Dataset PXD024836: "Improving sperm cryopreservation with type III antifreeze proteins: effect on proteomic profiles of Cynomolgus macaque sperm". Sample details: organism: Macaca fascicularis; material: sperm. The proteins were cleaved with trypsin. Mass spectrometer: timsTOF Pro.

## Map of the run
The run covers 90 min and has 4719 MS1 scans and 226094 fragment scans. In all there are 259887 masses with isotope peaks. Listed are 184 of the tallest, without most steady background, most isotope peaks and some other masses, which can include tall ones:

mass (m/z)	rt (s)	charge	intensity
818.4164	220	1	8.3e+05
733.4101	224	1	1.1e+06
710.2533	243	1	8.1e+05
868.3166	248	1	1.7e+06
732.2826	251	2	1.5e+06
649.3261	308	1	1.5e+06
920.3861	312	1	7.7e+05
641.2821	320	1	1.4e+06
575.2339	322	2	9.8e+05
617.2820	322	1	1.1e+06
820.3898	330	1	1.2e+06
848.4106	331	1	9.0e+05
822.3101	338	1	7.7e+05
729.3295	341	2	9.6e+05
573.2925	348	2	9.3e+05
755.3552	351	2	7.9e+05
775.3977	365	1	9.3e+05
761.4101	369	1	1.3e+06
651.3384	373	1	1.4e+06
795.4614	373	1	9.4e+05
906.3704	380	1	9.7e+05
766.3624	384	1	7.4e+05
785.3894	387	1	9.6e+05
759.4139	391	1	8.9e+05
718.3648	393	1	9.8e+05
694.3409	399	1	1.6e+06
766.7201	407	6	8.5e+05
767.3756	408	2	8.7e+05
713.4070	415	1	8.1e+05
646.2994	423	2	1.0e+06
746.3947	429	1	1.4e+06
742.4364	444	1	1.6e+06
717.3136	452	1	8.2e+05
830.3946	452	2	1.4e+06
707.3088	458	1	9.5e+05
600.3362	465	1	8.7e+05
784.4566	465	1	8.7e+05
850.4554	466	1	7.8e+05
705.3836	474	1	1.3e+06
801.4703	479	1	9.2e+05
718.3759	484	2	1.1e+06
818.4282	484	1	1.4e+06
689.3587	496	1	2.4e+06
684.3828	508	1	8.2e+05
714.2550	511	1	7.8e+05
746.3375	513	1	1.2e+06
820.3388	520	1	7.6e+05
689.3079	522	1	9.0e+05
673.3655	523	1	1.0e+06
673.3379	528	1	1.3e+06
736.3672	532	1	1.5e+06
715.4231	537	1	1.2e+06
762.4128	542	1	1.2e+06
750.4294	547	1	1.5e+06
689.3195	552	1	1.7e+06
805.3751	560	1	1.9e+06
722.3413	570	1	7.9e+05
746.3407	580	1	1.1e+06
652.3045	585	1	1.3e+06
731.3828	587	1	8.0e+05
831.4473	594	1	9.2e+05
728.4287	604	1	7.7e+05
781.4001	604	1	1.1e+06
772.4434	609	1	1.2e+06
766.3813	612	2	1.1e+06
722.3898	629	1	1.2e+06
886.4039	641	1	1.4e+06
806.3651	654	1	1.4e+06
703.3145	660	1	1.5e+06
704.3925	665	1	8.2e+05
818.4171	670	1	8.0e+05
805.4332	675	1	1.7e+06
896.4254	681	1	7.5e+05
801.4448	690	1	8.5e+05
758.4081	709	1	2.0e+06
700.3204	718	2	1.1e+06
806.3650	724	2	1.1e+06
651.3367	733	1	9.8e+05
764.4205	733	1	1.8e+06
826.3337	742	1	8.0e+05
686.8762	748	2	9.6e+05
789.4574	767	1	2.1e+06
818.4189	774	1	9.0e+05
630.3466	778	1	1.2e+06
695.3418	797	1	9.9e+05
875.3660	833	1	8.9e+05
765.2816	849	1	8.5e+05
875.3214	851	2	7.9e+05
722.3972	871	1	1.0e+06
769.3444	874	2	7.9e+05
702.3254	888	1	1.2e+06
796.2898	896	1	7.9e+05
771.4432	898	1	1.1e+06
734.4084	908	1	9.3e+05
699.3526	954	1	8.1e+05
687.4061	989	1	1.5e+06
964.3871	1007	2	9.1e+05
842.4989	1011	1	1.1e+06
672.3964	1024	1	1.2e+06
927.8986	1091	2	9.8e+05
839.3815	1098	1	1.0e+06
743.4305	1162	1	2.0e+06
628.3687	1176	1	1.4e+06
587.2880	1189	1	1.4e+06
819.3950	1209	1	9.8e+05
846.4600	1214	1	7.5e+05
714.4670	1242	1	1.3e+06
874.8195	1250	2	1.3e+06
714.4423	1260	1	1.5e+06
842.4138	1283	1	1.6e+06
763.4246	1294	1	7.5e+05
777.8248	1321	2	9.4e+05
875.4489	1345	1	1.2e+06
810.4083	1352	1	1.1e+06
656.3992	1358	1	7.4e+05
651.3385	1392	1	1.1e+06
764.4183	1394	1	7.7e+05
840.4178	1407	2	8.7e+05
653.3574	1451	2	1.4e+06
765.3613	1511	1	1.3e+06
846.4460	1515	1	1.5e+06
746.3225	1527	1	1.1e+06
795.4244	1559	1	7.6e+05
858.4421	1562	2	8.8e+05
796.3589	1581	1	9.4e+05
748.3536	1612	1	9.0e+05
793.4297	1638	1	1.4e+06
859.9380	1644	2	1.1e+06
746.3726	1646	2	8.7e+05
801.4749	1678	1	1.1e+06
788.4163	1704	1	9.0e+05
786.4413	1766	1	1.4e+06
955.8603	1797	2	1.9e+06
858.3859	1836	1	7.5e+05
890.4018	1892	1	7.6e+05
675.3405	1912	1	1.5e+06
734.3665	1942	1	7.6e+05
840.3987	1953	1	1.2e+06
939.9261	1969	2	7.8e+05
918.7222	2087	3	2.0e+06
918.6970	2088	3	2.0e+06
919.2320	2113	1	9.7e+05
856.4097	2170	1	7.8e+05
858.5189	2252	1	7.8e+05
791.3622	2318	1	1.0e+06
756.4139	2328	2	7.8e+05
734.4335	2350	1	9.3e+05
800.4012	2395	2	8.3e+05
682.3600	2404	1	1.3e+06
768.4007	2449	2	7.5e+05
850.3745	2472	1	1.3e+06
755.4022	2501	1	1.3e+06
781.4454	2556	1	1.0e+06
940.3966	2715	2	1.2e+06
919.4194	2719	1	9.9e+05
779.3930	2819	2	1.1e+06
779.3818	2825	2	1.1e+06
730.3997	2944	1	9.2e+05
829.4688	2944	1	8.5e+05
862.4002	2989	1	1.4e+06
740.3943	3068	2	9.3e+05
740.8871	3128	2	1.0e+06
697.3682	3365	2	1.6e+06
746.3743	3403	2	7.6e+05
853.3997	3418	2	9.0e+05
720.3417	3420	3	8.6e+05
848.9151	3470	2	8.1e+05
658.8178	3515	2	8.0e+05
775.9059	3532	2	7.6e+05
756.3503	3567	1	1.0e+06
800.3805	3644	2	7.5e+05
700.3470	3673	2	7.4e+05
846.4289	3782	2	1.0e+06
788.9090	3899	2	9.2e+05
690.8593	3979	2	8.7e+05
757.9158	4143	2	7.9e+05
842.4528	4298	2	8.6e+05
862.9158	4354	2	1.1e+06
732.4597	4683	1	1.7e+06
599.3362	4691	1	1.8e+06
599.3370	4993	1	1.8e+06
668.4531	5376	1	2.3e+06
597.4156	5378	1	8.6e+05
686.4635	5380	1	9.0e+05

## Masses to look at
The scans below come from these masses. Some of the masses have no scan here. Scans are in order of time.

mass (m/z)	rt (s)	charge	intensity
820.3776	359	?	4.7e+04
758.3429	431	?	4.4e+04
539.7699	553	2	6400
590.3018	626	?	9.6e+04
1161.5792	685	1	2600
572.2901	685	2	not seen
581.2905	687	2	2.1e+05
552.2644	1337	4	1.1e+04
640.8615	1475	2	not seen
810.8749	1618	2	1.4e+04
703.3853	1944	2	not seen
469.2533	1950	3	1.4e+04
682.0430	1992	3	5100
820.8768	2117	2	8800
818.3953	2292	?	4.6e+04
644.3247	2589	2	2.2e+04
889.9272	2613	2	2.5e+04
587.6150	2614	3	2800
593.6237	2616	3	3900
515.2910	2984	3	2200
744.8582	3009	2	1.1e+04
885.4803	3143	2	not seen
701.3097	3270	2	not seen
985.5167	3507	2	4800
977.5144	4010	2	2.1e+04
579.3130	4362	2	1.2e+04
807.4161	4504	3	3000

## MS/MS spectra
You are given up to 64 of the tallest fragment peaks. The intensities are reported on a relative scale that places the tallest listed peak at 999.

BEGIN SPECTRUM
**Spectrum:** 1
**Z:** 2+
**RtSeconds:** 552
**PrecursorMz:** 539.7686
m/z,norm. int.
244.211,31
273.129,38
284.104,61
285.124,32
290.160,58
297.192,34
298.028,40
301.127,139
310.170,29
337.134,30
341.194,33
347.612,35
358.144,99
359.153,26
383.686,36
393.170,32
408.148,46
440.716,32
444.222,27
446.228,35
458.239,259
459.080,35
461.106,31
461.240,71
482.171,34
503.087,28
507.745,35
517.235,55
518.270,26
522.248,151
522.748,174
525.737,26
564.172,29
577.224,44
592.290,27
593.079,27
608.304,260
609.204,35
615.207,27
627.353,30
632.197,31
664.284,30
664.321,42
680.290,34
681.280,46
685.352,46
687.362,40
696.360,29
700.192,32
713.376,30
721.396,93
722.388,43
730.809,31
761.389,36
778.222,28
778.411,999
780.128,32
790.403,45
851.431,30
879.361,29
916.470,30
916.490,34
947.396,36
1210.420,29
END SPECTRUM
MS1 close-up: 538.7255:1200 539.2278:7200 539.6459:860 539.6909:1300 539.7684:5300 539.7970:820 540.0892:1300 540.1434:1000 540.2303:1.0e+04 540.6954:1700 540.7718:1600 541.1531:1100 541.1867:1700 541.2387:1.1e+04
Matched peaks: 461.240 is y4+, 608.304 is y5+, 721.396 is y6+, 778.411 is y7+, 458.239 is y8++, 301.127 is b2+, 358.144 is b3+, 444.222 is y4-NH3+, 761.389 is y7-NH3+, 273.129 is a2+
Putative peptide: YHGIFQASR
How sure: secure
Lower-ranked matches: none

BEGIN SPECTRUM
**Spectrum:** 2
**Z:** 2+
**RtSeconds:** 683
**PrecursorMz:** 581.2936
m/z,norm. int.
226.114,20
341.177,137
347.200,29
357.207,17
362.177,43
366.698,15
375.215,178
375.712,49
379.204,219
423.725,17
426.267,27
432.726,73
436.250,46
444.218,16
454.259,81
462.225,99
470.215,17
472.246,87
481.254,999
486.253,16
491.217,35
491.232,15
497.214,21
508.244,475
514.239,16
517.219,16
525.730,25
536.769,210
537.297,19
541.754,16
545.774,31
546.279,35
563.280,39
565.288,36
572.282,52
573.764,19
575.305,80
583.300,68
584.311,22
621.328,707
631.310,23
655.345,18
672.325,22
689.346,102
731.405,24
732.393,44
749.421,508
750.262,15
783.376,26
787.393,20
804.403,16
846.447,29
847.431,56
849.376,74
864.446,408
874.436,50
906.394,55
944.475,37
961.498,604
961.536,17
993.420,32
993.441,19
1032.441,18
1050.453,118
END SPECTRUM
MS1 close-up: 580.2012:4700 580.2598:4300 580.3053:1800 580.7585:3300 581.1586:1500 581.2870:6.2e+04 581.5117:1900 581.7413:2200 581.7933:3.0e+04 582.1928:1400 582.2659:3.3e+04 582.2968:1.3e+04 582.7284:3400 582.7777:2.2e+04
Matched peaks: 379.204 is y3+, 508.244 is y4+, 621.328 is y5+, 749.421 is y6+, 375.215 is y6++, 864.446 is y7+, 432.726 is y7++, 961.498 is y8+, 481.254 is y8++, 545.774 is y9++, 783.376 is b7+, 362.177 is y3-NH3+, 491.217 is y4-NH3+, 731.405 is y6-H2O+, 732.393 is y6-NH3+, 366.698 is y6-NH3++, 423.725 is y7-H2O++, 944.475 is y8-NH3+, 472.246 is y8-H2O++, 536.769 is y9-H2O++, 572.282 is prec-H2O++, 341.177 is int. PDK, 357.207 is int. DKI, 454.259 is int. PDKI, 470.215 is int. EPDK, 486.253 is int. DKIE, 583.300 is int. PDKIE, 546.279 is y9++ M+1
Putative peptide: AEPDKIEGFR
How sure: secure
Lower-ranked matches: none

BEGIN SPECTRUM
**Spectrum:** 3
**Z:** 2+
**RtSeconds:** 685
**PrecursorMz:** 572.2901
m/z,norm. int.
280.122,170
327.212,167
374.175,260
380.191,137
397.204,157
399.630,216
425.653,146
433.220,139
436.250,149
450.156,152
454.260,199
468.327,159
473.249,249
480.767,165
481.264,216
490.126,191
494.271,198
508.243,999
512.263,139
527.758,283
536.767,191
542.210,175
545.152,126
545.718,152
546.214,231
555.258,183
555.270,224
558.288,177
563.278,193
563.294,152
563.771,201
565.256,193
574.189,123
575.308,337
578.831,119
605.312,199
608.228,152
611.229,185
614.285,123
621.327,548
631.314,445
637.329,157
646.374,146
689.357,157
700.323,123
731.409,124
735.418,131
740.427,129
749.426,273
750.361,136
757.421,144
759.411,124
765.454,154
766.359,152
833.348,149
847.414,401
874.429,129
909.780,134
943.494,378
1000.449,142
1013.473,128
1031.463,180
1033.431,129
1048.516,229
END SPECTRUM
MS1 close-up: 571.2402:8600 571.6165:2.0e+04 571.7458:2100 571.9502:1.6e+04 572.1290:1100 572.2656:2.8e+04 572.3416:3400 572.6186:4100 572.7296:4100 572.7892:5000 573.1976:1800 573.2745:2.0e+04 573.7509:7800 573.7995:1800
Compared with scan 2, this peptide measures about 18.01 Da lighter. Shared peaks include scan 2's y4+, y5+ and y6+. Shifted by that mass, divided by the ion's charge: scan 2's y8+ to 943.494, y9++ to 536.767.
Matched peaks: 508.243 is y4+, 621.327 is y5+, 749.426 is y6+, 943.494 is y8+, 536.767 is y9++, 731.409 is y6-H2O+, 527.758 is y9-H2O++, 280.122 is b3-H2O+, 563.278 is prec-H2O++, 563.771 is prec-NH3++, 436.250 is int. PD(-18.01)KI
Putative peptide: AEPD(-18.01)KIEGFR
How sure: probable
Lower-ranked matches: none

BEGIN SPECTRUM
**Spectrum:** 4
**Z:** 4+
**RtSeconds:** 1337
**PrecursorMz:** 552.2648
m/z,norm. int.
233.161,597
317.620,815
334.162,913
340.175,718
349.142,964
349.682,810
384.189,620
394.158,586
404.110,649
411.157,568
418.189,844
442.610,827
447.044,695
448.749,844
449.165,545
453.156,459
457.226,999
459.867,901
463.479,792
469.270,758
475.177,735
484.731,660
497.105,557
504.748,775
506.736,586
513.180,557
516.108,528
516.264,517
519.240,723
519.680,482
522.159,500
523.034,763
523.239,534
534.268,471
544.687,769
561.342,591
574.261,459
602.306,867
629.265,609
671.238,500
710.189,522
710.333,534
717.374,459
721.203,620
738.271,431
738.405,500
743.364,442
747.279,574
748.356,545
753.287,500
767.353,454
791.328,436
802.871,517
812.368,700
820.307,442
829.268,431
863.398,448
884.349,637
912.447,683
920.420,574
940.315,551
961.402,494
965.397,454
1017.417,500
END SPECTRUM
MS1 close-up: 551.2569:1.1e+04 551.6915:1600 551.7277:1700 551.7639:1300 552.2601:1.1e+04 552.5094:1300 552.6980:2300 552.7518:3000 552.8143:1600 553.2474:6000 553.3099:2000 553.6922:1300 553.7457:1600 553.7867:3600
Matched peaks: -
Putative peptide: none found

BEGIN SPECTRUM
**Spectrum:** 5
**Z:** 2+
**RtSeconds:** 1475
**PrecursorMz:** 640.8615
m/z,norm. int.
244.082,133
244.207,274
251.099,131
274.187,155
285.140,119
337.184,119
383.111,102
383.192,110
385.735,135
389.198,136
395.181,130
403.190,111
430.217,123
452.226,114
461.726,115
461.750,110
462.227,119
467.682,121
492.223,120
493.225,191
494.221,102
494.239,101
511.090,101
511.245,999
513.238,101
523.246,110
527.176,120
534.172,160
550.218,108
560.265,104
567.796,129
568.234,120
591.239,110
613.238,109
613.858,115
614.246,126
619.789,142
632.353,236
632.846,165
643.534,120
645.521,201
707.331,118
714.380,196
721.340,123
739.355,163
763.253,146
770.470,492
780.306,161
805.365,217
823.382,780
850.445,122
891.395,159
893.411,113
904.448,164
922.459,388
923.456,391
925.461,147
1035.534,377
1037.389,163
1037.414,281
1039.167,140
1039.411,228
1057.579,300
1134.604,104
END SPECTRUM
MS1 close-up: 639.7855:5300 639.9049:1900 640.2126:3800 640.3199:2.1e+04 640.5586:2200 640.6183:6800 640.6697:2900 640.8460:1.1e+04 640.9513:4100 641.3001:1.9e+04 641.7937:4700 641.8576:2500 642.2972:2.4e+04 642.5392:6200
Matched peaks: -
Putative peptide: unassigned

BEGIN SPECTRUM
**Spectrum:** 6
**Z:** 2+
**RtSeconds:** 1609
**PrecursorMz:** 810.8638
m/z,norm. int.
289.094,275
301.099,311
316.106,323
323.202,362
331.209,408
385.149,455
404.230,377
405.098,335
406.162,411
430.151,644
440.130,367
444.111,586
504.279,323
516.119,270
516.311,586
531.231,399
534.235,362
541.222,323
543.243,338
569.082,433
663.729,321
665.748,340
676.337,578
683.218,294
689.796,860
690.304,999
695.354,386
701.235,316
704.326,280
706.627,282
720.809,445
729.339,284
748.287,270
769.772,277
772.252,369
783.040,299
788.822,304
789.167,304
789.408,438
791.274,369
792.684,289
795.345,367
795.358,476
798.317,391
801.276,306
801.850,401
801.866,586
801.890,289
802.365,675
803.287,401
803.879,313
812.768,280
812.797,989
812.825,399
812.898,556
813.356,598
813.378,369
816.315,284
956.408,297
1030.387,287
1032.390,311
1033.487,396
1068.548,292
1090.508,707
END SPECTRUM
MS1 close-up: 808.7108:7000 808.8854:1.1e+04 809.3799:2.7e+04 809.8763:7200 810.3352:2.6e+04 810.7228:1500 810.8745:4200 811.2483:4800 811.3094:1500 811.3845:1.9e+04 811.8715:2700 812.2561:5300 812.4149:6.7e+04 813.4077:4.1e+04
Matched peaks: 516.311 is y5+, 676.337 is y6+, 789.408 is y7+, 1033.487 is y9+, 1090.508 is y10+, 689.796 is y12++, 385.149 is b3-H2O+, 801.866 is prec-H2O++, 802.365 is prec-NH3++, 430.151 is int. QGDE, 690.304 is y12++ M+1
Putative peptide: ELC(+57.02)QGDELC(+57.02)LAGQK
How sure: probable
Lower-ranked matches: none

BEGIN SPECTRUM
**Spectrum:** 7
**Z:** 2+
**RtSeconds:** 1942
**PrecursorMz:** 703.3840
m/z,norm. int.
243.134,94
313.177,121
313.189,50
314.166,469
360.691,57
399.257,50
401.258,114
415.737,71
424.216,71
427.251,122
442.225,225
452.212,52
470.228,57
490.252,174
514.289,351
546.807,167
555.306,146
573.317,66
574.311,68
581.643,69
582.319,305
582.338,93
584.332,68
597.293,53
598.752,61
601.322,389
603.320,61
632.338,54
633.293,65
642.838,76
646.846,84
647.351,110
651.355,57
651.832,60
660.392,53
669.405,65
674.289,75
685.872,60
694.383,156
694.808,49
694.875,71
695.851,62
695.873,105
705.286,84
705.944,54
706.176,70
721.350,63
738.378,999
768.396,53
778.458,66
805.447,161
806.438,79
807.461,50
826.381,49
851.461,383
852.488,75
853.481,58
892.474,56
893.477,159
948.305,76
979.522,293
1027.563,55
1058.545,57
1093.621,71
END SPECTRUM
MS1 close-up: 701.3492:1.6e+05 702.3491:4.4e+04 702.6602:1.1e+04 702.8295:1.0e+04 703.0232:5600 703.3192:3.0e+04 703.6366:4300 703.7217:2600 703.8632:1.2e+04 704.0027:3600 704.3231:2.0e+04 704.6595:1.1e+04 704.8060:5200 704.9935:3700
Matched peaks: 514.289 is y4+, 601.322 is y5+, 738.378 is y6+, 851.461 is y7+, 979.522 is y8+, 546.807 is y9++, 582.319 is y10++, 646.846 is y11++, 243.134 is b2+, 314.166 is b3+, 427.251 is b4+, 555.306 is b5+, 805.447 is b7+, 892.474 is b8+, 721.350 is y6-NH3+, 360.691 is y6-H2O++, 573.317 is y10-H2O++, 651.355 is b6-NH3+, 399.257 is a4+, 694.383 is prec-H2O++, 694.875 is prec-NH3++, 442.225 is int. EALQ, 647.351 is y11++ M+1
Putative peptide: LEALQLHSPIER
How sure: secure
Lower-ranked matches: none

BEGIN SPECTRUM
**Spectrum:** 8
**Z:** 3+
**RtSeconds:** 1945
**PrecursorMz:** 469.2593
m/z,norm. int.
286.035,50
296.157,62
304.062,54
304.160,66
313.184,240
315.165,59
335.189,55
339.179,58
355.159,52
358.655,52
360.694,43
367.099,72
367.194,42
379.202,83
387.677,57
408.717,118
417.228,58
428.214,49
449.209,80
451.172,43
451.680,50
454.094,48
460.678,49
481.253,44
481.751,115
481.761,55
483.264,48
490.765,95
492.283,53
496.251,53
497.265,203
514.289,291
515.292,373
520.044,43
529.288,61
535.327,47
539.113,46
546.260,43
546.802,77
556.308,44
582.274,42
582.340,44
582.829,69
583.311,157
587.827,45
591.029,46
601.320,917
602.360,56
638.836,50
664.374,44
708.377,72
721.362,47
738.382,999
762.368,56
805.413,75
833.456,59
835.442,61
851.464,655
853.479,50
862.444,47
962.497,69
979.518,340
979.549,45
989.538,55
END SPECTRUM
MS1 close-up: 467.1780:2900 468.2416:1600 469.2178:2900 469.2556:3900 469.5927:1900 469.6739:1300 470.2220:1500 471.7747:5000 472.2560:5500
Same neutral mass as scan 7, in a different charge state and at about the same time. The peaks in common include that scan's y4+, y5+, y6+, y7+, y8+ and y9++.
Matched peaks: 304.160 is y2+, 514.289 is y4+, 601.320 is y5+, 738.382 is y6+, 851.464 is y7+, 979.518 is y8+, 546.802 is y9++, 582.340 is y10++, 989.538 is b9+, 497.265 is y4-NH3+, 583.311 is y5-H2O+, 721.362 is y6-NH3+, 360.694 is y6-H2O++, 833.456 is y7-H2O+, 417.228 is y7-H2O++, 962.497 is y8-NH3+, 481.253 is y8-H2O++, 481.761 is y8-NH3++, 296.157 is b3-H2O+, 313.184 is int. ALQ, 379.202 is int. QLH
Putative peptide: LEALQLHSPIER
How sure: secure
Lower-ranked matches: none

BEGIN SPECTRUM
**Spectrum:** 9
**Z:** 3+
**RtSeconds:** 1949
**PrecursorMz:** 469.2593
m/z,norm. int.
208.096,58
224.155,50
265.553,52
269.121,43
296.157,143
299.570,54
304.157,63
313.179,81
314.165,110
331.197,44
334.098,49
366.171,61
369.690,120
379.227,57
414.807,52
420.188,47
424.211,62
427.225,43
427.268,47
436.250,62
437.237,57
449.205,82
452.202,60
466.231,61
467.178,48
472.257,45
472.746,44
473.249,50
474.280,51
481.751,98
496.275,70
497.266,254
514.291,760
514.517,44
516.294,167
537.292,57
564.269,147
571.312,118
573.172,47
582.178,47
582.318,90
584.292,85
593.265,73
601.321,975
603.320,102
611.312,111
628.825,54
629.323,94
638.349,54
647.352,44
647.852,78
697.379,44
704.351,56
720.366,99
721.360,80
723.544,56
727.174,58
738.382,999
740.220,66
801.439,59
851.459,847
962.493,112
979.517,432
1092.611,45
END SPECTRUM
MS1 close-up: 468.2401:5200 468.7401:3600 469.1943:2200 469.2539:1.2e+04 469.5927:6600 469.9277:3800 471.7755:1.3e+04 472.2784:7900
Same precursor as scan 8 and at about the same time. The peaks in common include scan 8's y2+, y4+, y5+, y6+, y7+ and y8+.
Matched peaks: 304.157 is y2+, 514.291 is y4+, 601.321 is y5+, 738.382 is y6+, 369.690 is y6++, 851.459 is y7+, 979.517 is y8+, 582.318 is y10++, 314.165 is b3+, 496.275 is y4-H2O+, 497.266 is y4-NH3+, 584.292 is y5-NH3+, 720.366 is y6-H2O+, 962.493 is y8-NH3+, 481.751 is y8-NH3++, 296.157 is b3-H2O+, 537.292 is b5-H2O+, 466.231 is int. QLHS
Putative peptide: LEALQLHSPIER
How sure: secure
Lower-ranked matches: none

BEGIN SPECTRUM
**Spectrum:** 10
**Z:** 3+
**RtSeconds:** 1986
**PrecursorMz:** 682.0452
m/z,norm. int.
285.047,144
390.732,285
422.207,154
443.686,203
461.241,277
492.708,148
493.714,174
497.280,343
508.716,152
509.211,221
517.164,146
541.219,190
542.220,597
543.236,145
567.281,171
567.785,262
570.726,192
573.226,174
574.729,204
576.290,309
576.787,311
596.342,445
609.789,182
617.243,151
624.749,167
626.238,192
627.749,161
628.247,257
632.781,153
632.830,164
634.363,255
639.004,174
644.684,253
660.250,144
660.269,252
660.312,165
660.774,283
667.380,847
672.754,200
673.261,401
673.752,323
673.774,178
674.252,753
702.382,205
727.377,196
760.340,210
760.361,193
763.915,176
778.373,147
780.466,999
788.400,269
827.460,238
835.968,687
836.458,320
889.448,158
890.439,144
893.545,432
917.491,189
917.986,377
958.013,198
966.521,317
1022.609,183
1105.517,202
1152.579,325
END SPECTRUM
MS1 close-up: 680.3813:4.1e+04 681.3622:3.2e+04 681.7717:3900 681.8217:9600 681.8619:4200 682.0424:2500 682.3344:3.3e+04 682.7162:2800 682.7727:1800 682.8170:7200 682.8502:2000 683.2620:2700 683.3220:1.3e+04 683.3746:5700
Matched peaks: 497.280 is y4+, 596.342 is y5+, 667.380 is y6+, 780.466 is y7+, 390.732 is y7++, 893.545 is y8+, 835.968 is y15++, 917.491 is y16++, 576.290 is b10++, 632.830 is b11++, 827.460 is y15-NH3++, 567.281 is b10-H2O++, 567.785 is b10-NH3++, 422.207 is int. AVHN, 576.787 is b10++ M+1, 917.986 is y16++ M+1
Putative peptide: LPYPLHNSTQIIAVHNVK
How sure: probable
Lower-ranked matches: none

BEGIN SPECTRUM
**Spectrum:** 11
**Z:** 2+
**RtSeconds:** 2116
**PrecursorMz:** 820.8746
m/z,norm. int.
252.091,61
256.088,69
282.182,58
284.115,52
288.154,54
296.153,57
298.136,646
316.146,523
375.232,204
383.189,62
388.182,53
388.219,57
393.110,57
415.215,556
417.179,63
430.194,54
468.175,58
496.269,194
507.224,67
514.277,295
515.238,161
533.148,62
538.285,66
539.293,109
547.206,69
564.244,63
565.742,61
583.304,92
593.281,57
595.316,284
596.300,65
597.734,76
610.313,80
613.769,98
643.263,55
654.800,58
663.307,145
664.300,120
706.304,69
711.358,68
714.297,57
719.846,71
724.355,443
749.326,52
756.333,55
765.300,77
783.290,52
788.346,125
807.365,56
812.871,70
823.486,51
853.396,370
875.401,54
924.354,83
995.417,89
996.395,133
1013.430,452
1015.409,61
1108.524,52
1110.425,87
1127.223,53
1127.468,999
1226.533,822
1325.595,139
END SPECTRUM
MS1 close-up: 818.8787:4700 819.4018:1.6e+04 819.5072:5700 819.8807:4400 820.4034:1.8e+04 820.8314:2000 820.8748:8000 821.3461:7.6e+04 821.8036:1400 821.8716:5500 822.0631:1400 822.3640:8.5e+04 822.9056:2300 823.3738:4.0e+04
Matched peaks: 375.232 is y3+, 538.285 is y4+, 595.316 is y5+, 724.355 is y6+, 853.396 is y7+, 1013.430 is y8+, 507.224 is y8++, 1127.468 is y9+, 564.244 is y9++, 1226.533 is y10+, 613.769 is y10++, 1325.595 is y11+, 663.307 is y11++, 719.846 is y12++, 316.146 is b3+, 415.215 is b4+, 514.277 is b5+, 788.346 is b7+, 995.417 is y8-H2O+, 996.395 is y8-NH3+, 1110.425 is y9-NH3+, 654.800 is y11-NH3++, 298.136 is b3-H2O+, 496.269 is b5-H2O+, 610.313 is b6-H2O+, 288.154 is a3+
Putative peptide: DSIVVNC(+57.02)EEGYSLR
How sure: secure
Lower-ranked matches: none

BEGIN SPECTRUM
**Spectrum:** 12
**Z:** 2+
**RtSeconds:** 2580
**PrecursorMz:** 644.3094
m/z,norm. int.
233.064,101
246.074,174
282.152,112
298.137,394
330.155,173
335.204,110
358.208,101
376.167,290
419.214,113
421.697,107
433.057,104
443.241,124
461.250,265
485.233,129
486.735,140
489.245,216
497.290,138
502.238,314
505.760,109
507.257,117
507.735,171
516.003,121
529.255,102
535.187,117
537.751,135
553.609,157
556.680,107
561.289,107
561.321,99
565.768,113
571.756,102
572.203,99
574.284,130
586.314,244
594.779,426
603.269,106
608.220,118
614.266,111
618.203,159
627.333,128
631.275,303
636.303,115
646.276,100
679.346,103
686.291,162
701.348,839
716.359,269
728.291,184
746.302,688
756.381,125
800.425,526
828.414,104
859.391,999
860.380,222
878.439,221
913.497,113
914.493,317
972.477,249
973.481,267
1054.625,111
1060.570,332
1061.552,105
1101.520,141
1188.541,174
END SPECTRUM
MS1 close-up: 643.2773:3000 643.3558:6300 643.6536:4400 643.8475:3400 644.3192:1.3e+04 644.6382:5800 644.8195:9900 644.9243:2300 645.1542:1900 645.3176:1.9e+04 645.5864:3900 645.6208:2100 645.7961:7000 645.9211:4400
Matched peaks: 502.238 is y4+, 631.275 is y5+, 746.302 is y6+, 859.391 is y7+, 972.477 is y8+, 486.735 is y8++, 1101.520 is y9+, 1188.541 is y10+, 594.779 is y10++, 614.266 is y5-NH3+, 728.291 is y6-H2O+, 421.697 is y7-NH3++, 298.137 is b3-H2O+, 973.481 is y8+ M+1
Putative peptide: VSEILDEMSHK
How sure: secure
Lower-ranked matches: none

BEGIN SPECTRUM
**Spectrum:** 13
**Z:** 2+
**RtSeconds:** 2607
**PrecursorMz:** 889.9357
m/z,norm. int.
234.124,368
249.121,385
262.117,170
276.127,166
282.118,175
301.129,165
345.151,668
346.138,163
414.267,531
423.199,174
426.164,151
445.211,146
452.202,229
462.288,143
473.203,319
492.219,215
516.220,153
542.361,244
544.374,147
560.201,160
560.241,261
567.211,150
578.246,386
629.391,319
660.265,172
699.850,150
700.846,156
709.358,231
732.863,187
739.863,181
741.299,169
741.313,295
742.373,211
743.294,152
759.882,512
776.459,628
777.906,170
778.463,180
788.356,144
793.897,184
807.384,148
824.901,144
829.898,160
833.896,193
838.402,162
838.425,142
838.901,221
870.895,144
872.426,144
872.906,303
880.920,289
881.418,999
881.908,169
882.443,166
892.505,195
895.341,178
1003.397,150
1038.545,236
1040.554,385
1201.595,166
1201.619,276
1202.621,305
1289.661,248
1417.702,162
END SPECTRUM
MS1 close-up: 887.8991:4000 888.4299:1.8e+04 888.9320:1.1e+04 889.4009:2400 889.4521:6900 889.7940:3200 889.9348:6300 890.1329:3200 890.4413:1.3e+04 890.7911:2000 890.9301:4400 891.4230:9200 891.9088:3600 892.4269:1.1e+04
Matched peaks: 414.267 is y4+, 542.361 is y5+, 629.391 is y6+, 776.459 is y7+, 1038.545 is y9+, 1201.619 is y10+, 262.117 is b2+, 578.246 is b5+, 741.313 is b6+, 1003.397 is b8+, 699.850 is y12-H2O++, 345.151 is b3-H2O+, 346.138 is b3-NH3+, 473.203 is b4-H2O+, 560.241 is b5-H2O+, 234.124 is a2+, 880.920 is prec-H2O++, 881.418 is prec-NH3++, 426.164 is int. YFD, 1202.621 is y10+ M+1
Putative peptide: NFTQSYFDFSKPGIK
How sure: secure
Lower-ranked matches: none

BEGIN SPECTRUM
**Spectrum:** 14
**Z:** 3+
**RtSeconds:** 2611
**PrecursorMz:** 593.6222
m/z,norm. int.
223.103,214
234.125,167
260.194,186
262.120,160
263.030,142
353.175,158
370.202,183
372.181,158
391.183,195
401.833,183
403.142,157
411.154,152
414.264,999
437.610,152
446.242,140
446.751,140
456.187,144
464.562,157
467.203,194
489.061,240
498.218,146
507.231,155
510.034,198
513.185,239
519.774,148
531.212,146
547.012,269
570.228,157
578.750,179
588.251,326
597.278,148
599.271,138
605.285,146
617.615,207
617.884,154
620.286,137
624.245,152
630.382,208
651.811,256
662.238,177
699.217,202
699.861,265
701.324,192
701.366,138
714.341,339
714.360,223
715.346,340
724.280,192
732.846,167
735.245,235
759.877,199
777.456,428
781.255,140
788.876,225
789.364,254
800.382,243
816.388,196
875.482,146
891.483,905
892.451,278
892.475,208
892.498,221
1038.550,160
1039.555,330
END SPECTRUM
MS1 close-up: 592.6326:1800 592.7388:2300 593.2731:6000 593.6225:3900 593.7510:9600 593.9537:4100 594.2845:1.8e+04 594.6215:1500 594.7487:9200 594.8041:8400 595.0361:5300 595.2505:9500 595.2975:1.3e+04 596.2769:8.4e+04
The same neutral mass as scan 13, in a different charge state and at about the same time. Recurring here: scan 13's b2+, y4+ and y9+.
Matched peaks: 260.194 is y2+, 414.264 is y4+, 891.483 is y8+, 446.242 is y8++, 1038.550 is y9+, 519.774 is y9++, 262.120 is b2+, 699.861 is y12-H2O++, 724.280 is b6-NH3+, 234.125 is a2+, 370.202 is int. SKPG
Putative peptide: NFTQSYFDFSKPGIK
How sure: probable
Lower-ranked matches: none

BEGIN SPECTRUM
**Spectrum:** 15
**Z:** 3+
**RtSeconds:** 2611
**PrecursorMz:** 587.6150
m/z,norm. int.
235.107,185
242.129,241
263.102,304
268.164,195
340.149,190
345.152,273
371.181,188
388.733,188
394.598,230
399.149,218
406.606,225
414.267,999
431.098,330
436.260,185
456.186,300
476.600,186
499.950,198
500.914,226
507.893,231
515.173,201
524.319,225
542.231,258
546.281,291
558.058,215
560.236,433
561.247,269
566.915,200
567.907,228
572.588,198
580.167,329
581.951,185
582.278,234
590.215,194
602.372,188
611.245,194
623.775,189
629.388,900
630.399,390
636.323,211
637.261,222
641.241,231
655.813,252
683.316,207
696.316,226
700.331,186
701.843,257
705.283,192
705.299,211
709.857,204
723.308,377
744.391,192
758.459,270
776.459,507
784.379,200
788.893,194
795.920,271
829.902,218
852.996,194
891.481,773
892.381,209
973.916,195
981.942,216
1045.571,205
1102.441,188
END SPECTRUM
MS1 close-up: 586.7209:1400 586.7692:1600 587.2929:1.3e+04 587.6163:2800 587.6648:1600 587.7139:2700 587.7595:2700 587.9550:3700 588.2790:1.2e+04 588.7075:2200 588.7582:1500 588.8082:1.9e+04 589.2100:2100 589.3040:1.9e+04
Compared with scan 13, the neutral mass is about 18.03 Da lighter. Shared peaks include that scan's y4+, y6+ and y7+.
Matched peaks: 414.267 is y4+, 629.388 is y6+, 776.459 is y7+, 388.733 is y7++, 891.481 is y8+, 345.152 is b3+, 560.236 is b5+, 723.308 is b6+, 700.331 is y12-NH3++, 456.186 is b4-NH3+, 542.231 is b5-H2O+, 705.299 is b6-H2O+, 581.951 is prec-NH3+++, 268.164 is int. PGI
Putative peptide: NFT(-18.01)QSYFDFSKPGIK
How sure: favoured
Lower-ranked matches: NFTQS(-18.01)YFDFSKPGIK (outside chance)
The fragments leave the site open.

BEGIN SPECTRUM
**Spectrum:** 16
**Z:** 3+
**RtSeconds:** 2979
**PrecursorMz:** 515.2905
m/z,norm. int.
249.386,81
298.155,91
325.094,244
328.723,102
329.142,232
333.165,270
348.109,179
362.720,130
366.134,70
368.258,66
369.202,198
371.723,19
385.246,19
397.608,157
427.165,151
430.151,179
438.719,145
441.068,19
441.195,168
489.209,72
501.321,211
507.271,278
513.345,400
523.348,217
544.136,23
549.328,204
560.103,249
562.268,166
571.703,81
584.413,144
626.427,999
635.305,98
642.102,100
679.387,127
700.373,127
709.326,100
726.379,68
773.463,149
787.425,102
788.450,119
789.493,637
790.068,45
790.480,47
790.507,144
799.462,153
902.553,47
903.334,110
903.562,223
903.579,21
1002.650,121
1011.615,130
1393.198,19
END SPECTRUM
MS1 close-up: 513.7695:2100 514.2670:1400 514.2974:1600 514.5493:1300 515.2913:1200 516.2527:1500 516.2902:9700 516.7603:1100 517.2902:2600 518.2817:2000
Matched peaks: 385.246 is y3+, 513.345 is y4+, 626.427 is y5+, 789.493 is y6+, 501.321 is y8++, 430.151 is b4+
Putative peptide: EANDIVLYLKPLR
How sure: probable
Lower-ranked matches: none

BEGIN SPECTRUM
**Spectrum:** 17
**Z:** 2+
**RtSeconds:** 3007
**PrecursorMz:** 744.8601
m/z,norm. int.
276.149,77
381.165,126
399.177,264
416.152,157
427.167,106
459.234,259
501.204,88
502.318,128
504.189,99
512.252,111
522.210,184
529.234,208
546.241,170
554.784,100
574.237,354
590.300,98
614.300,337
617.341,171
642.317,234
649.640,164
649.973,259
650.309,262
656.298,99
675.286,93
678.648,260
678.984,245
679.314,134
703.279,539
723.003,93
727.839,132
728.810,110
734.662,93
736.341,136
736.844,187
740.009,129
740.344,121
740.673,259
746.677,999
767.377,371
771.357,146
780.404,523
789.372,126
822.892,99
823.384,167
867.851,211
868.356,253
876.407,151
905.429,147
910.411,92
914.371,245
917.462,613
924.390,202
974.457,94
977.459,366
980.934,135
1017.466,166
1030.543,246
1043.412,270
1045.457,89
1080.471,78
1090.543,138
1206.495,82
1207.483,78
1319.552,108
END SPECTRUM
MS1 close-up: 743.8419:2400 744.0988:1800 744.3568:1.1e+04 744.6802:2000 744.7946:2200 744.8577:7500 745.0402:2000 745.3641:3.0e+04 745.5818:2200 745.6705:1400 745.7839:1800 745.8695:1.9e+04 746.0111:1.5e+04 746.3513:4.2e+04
Matched peaks: 789.372 is y6+, 876.407 is y7+, 977.459 is y8+, 1090.543 is y9+, 614.300 is y10++, 399.177 is b3+, 512.252 is b4+, 771.357 is y6-H2O+, 381.165 is b3-H2O+, 736.341 is prec-NH3++, 736.844 is prec-NH3++ M+1
Putative peptide: FNHLTSWLEDAR
How sure: favoured
Lower-ranked matches: none

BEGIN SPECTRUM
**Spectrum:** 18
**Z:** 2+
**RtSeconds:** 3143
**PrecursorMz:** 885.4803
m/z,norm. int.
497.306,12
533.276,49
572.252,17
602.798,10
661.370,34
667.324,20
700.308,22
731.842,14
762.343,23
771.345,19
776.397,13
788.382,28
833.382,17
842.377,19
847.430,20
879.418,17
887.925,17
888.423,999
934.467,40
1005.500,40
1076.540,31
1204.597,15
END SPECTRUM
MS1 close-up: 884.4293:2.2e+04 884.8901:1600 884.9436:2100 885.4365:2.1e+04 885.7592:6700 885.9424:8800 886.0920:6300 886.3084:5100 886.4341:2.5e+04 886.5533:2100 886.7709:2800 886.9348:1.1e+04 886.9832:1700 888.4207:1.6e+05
Matched peaks: 762.343 is y7+, 833.382 is y8+, 497.306 is b5+
Putative peptide: VGLQVVAVK(+43.01)APGFGDNR
How sure: outside chance
Lower-ranked matches: none

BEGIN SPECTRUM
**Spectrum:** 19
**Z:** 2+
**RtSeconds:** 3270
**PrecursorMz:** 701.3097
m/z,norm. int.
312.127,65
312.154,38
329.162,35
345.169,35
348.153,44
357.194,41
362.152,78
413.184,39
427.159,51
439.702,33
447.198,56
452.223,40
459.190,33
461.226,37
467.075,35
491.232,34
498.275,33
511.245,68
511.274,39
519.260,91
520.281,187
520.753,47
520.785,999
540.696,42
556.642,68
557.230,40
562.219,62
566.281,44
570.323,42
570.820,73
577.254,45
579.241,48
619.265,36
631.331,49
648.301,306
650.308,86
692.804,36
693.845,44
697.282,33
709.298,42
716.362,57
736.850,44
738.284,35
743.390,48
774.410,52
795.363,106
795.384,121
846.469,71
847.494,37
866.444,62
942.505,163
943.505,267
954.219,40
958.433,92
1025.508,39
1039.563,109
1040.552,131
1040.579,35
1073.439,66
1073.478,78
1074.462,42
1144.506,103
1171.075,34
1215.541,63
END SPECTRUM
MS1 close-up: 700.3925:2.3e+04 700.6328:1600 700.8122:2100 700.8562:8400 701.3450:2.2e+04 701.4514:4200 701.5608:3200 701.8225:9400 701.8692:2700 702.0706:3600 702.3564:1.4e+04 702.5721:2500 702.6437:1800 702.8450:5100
Matched peaks: 648.301 is y5+, 795.384 is y6+, 958.433 is y7+, 1073.478 is y8+, 1144.506 is y9+, 1215.541 is y10+, 329.162 is b3+, 692.804 is prec-NH3++
Putative peptide: WAADYFEALC(+57.02)R
How sure: secure
Lower-ranked matches: none

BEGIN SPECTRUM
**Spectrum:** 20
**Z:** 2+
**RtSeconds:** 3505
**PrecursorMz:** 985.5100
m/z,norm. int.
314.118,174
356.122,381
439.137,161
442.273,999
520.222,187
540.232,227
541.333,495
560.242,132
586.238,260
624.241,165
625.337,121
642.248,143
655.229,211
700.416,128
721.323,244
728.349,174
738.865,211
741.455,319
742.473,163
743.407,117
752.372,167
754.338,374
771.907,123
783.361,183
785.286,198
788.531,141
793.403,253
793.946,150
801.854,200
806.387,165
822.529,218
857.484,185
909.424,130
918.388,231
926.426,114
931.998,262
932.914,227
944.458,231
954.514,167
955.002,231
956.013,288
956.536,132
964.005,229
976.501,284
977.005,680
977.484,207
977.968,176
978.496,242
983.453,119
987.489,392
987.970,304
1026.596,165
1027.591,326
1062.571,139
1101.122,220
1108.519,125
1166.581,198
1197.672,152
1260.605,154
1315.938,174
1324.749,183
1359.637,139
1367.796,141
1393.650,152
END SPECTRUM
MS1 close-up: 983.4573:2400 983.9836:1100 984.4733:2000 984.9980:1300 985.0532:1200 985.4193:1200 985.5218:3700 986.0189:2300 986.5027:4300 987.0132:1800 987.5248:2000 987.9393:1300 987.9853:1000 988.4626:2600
Matched peaks: 442.273 is y4+, 541.333 is y5+, 741.455 is y7+, 1026.596 is y10+, 1197.672 is y11+, 1367.796 is y13+, 944.458 is b8+, 356.122 is b3-H2O+, 642.248 is b6-H2O+, 926.426 is b8-H2O+, 976.501 is prec-H2O++, 977.005 is prec-NH3++
Putative peptide: EPM(+15.99)QTGIK(+43.01)AVDSLVPIGR
How sure: uncertain
Lower-ranked matches: none

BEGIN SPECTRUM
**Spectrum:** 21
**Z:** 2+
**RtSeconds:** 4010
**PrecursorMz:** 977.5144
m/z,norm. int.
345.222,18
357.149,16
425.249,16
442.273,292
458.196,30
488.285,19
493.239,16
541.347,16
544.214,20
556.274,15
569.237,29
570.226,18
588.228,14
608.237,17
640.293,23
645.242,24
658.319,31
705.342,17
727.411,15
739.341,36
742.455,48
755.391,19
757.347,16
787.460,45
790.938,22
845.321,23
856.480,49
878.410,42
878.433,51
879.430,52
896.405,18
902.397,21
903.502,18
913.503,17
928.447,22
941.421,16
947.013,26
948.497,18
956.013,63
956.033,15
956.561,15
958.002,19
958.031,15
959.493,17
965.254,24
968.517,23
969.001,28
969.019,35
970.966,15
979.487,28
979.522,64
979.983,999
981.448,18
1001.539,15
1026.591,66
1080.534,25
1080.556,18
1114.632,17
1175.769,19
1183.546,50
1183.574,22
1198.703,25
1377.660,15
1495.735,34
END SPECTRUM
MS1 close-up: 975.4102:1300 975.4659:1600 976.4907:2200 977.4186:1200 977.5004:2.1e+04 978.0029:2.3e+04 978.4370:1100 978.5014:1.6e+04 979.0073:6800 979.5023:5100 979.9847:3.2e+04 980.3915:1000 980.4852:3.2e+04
Matched peaks: 345.222 is y3+, 442.273 is y4+, 541.347 is y5+, 856.480 is y8+, 1026.591 is y10+, 757.347 is b7+, 928.447 is b8+, 425.249 is y4-NH3+, 569.237 is b5-H2O+, 739.341 is b7-H2O+, 1080.534 is b10-H2O+, 1495.735 is b14-NH3+, 968.517 is prec-H2O++, 969.001 is prec-NH3++, 969.019 is prec-H2O++ M+1
Putative peptide: EPMQTGIK(+43.01)AVDSLVPIGR
How sure: uncertain
Lower-ranked matches: none

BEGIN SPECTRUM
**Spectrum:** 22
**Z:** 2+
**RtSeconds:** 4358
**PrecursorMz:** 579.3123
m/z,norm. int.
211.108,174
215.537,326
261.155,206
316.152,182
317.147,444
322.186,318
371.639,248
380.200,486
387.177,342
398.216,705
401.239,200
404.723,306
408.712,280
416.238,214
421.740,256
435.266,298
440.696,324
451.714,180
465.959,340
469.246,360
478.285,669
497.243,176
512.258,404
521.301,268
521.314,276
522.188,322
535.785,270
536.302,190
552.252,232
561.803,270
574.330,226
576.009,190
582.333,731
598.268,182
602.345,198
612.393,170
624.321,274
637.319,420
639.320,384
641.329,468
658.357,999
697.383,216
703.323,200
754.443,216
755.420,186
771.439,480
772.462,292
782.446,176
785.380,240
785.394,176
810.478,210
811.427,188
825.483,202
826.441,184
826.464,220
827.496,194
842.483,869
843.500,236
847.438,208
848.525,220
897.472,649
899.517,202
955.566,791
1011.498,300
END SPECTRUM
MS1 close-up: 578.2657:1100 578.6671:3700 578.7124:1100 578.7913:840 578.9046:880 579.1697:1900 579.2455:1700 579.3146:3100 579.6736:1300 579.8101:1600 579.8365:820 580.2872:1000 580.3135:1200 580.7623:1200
Matched peaks: 261.155 is y2+, 521.314 is y4+, 658.357 is y5+, 771.439 is y6+, 842.483 is y7+, 421.740 is y7++, 955.566 is y8+, 478.285 is y8++, 316.152 is b3+, 387.177 is b4+, 637.319 is b6+, 897.472 is b8+, 1011.498 is b9+, 641.329 is y5-NH3+, 322.186 is int. ALH, 398.216 is int. LHF, 435.266 is int. LALH, 512.258 is int. HFLN
Putative peptide: SDLALHFLNK
How sure: secure
Lower-ranked matches: none

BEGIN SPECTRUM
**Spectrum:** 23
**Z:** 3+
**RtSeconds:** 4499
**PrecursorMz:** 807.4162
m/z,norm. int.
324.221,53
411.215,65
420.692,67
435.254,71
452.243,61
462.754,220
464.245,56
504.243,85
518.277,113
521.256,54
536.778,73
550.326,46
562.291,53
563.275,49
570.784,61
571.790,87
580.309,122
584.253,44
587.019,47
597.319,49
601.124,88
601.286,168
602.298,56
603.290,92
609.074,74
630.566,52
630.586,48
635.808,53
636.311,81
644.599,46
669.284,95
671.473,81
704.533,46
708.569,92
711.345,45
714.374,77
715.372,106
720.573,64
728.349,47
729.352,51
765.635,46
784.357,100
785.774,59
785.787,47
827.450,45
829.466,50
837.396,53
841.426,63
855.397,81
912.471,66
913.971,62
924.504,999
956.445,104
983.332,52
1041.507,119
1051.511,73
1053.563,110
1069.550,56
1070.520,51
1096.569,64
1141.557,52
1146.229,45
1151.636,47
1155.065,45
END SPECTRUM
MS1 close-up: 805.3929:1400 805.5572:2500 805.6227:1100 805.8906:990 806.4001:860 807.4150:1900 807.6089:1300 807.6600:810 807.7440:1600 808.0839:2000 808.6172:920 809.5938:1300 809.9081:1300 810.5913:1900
Matched peaks: 504.243 is y4+, 601.286 is y5+, 714.374 is y6+, 827.450 is y7+, 924.504 is y8+, 462.754 is y8++, 1151.636 is y10+, 912.471 is y16++, 1096.569 is y20++, 597.319 is b6+, 855.397 is b8+, 956.445 is b9+, 1069.550 is b10+, 584.253 is y5-NH3+, 518.277 is y9-NH3++, 837.396 is b8-H2O+, 1051.511 is b10-H2O+
Putative peptide: VEPATVEETLAEVQPLLPEEAR
How sure: secure
Lower-ranked matches: none

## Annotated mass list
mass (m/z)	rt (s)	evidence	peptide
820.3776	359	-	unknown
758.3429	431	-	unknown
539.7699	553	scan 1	YHGIFQASR
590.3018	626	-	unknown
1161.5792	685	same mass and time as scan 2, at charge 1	AEPDKIEGFR
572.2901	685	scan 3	AEPD(-18.01)KIEGFR
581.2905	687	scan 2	AEPDKIEGFR
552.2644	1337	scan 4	unknown
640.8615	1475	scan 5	unknown
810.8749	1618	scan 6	ELC(+57.02)QGDELC(+57.02)LAGQK
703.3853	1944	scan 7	LEALQLHSPIER
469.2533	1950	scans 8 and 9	LEALQLHSPIER
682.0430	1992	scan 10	LPYPLHNSTQIIAVHNVK
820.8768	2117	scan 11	DSIVVNC(+57.02)EEGYSLR
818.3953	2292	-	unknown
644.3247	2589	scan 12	VSEILDEMSHK
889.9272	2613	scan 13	NFTQSYFDFSKPGIK
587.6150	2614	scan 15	NFT(-18.01)QSYFDFSKPGIK (site uncertain)
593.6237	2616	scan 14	NFTQSYFDFSKPGIK
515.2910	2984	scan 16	EANDIVLYLKPLR
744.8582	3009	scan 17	FNHLTSWLEDAR (uncertain)
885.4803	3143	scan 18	VGLQVVAVK(+43.01)APGFGDNR (only a guess)
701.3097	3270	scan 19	WAADYFEALC(+57.02)R
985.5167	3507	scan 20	EPM(+15.99)QTGIK(+43.01)AVDSLVPIGR (only a guess)
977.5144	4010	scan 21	EPMQTGIK(+43.01)AVDSLVPIGR (only a guess)
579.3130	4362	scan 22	SDLALHFLNK
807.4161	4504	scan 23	VEPATVEETLAEVQPLLPEEAR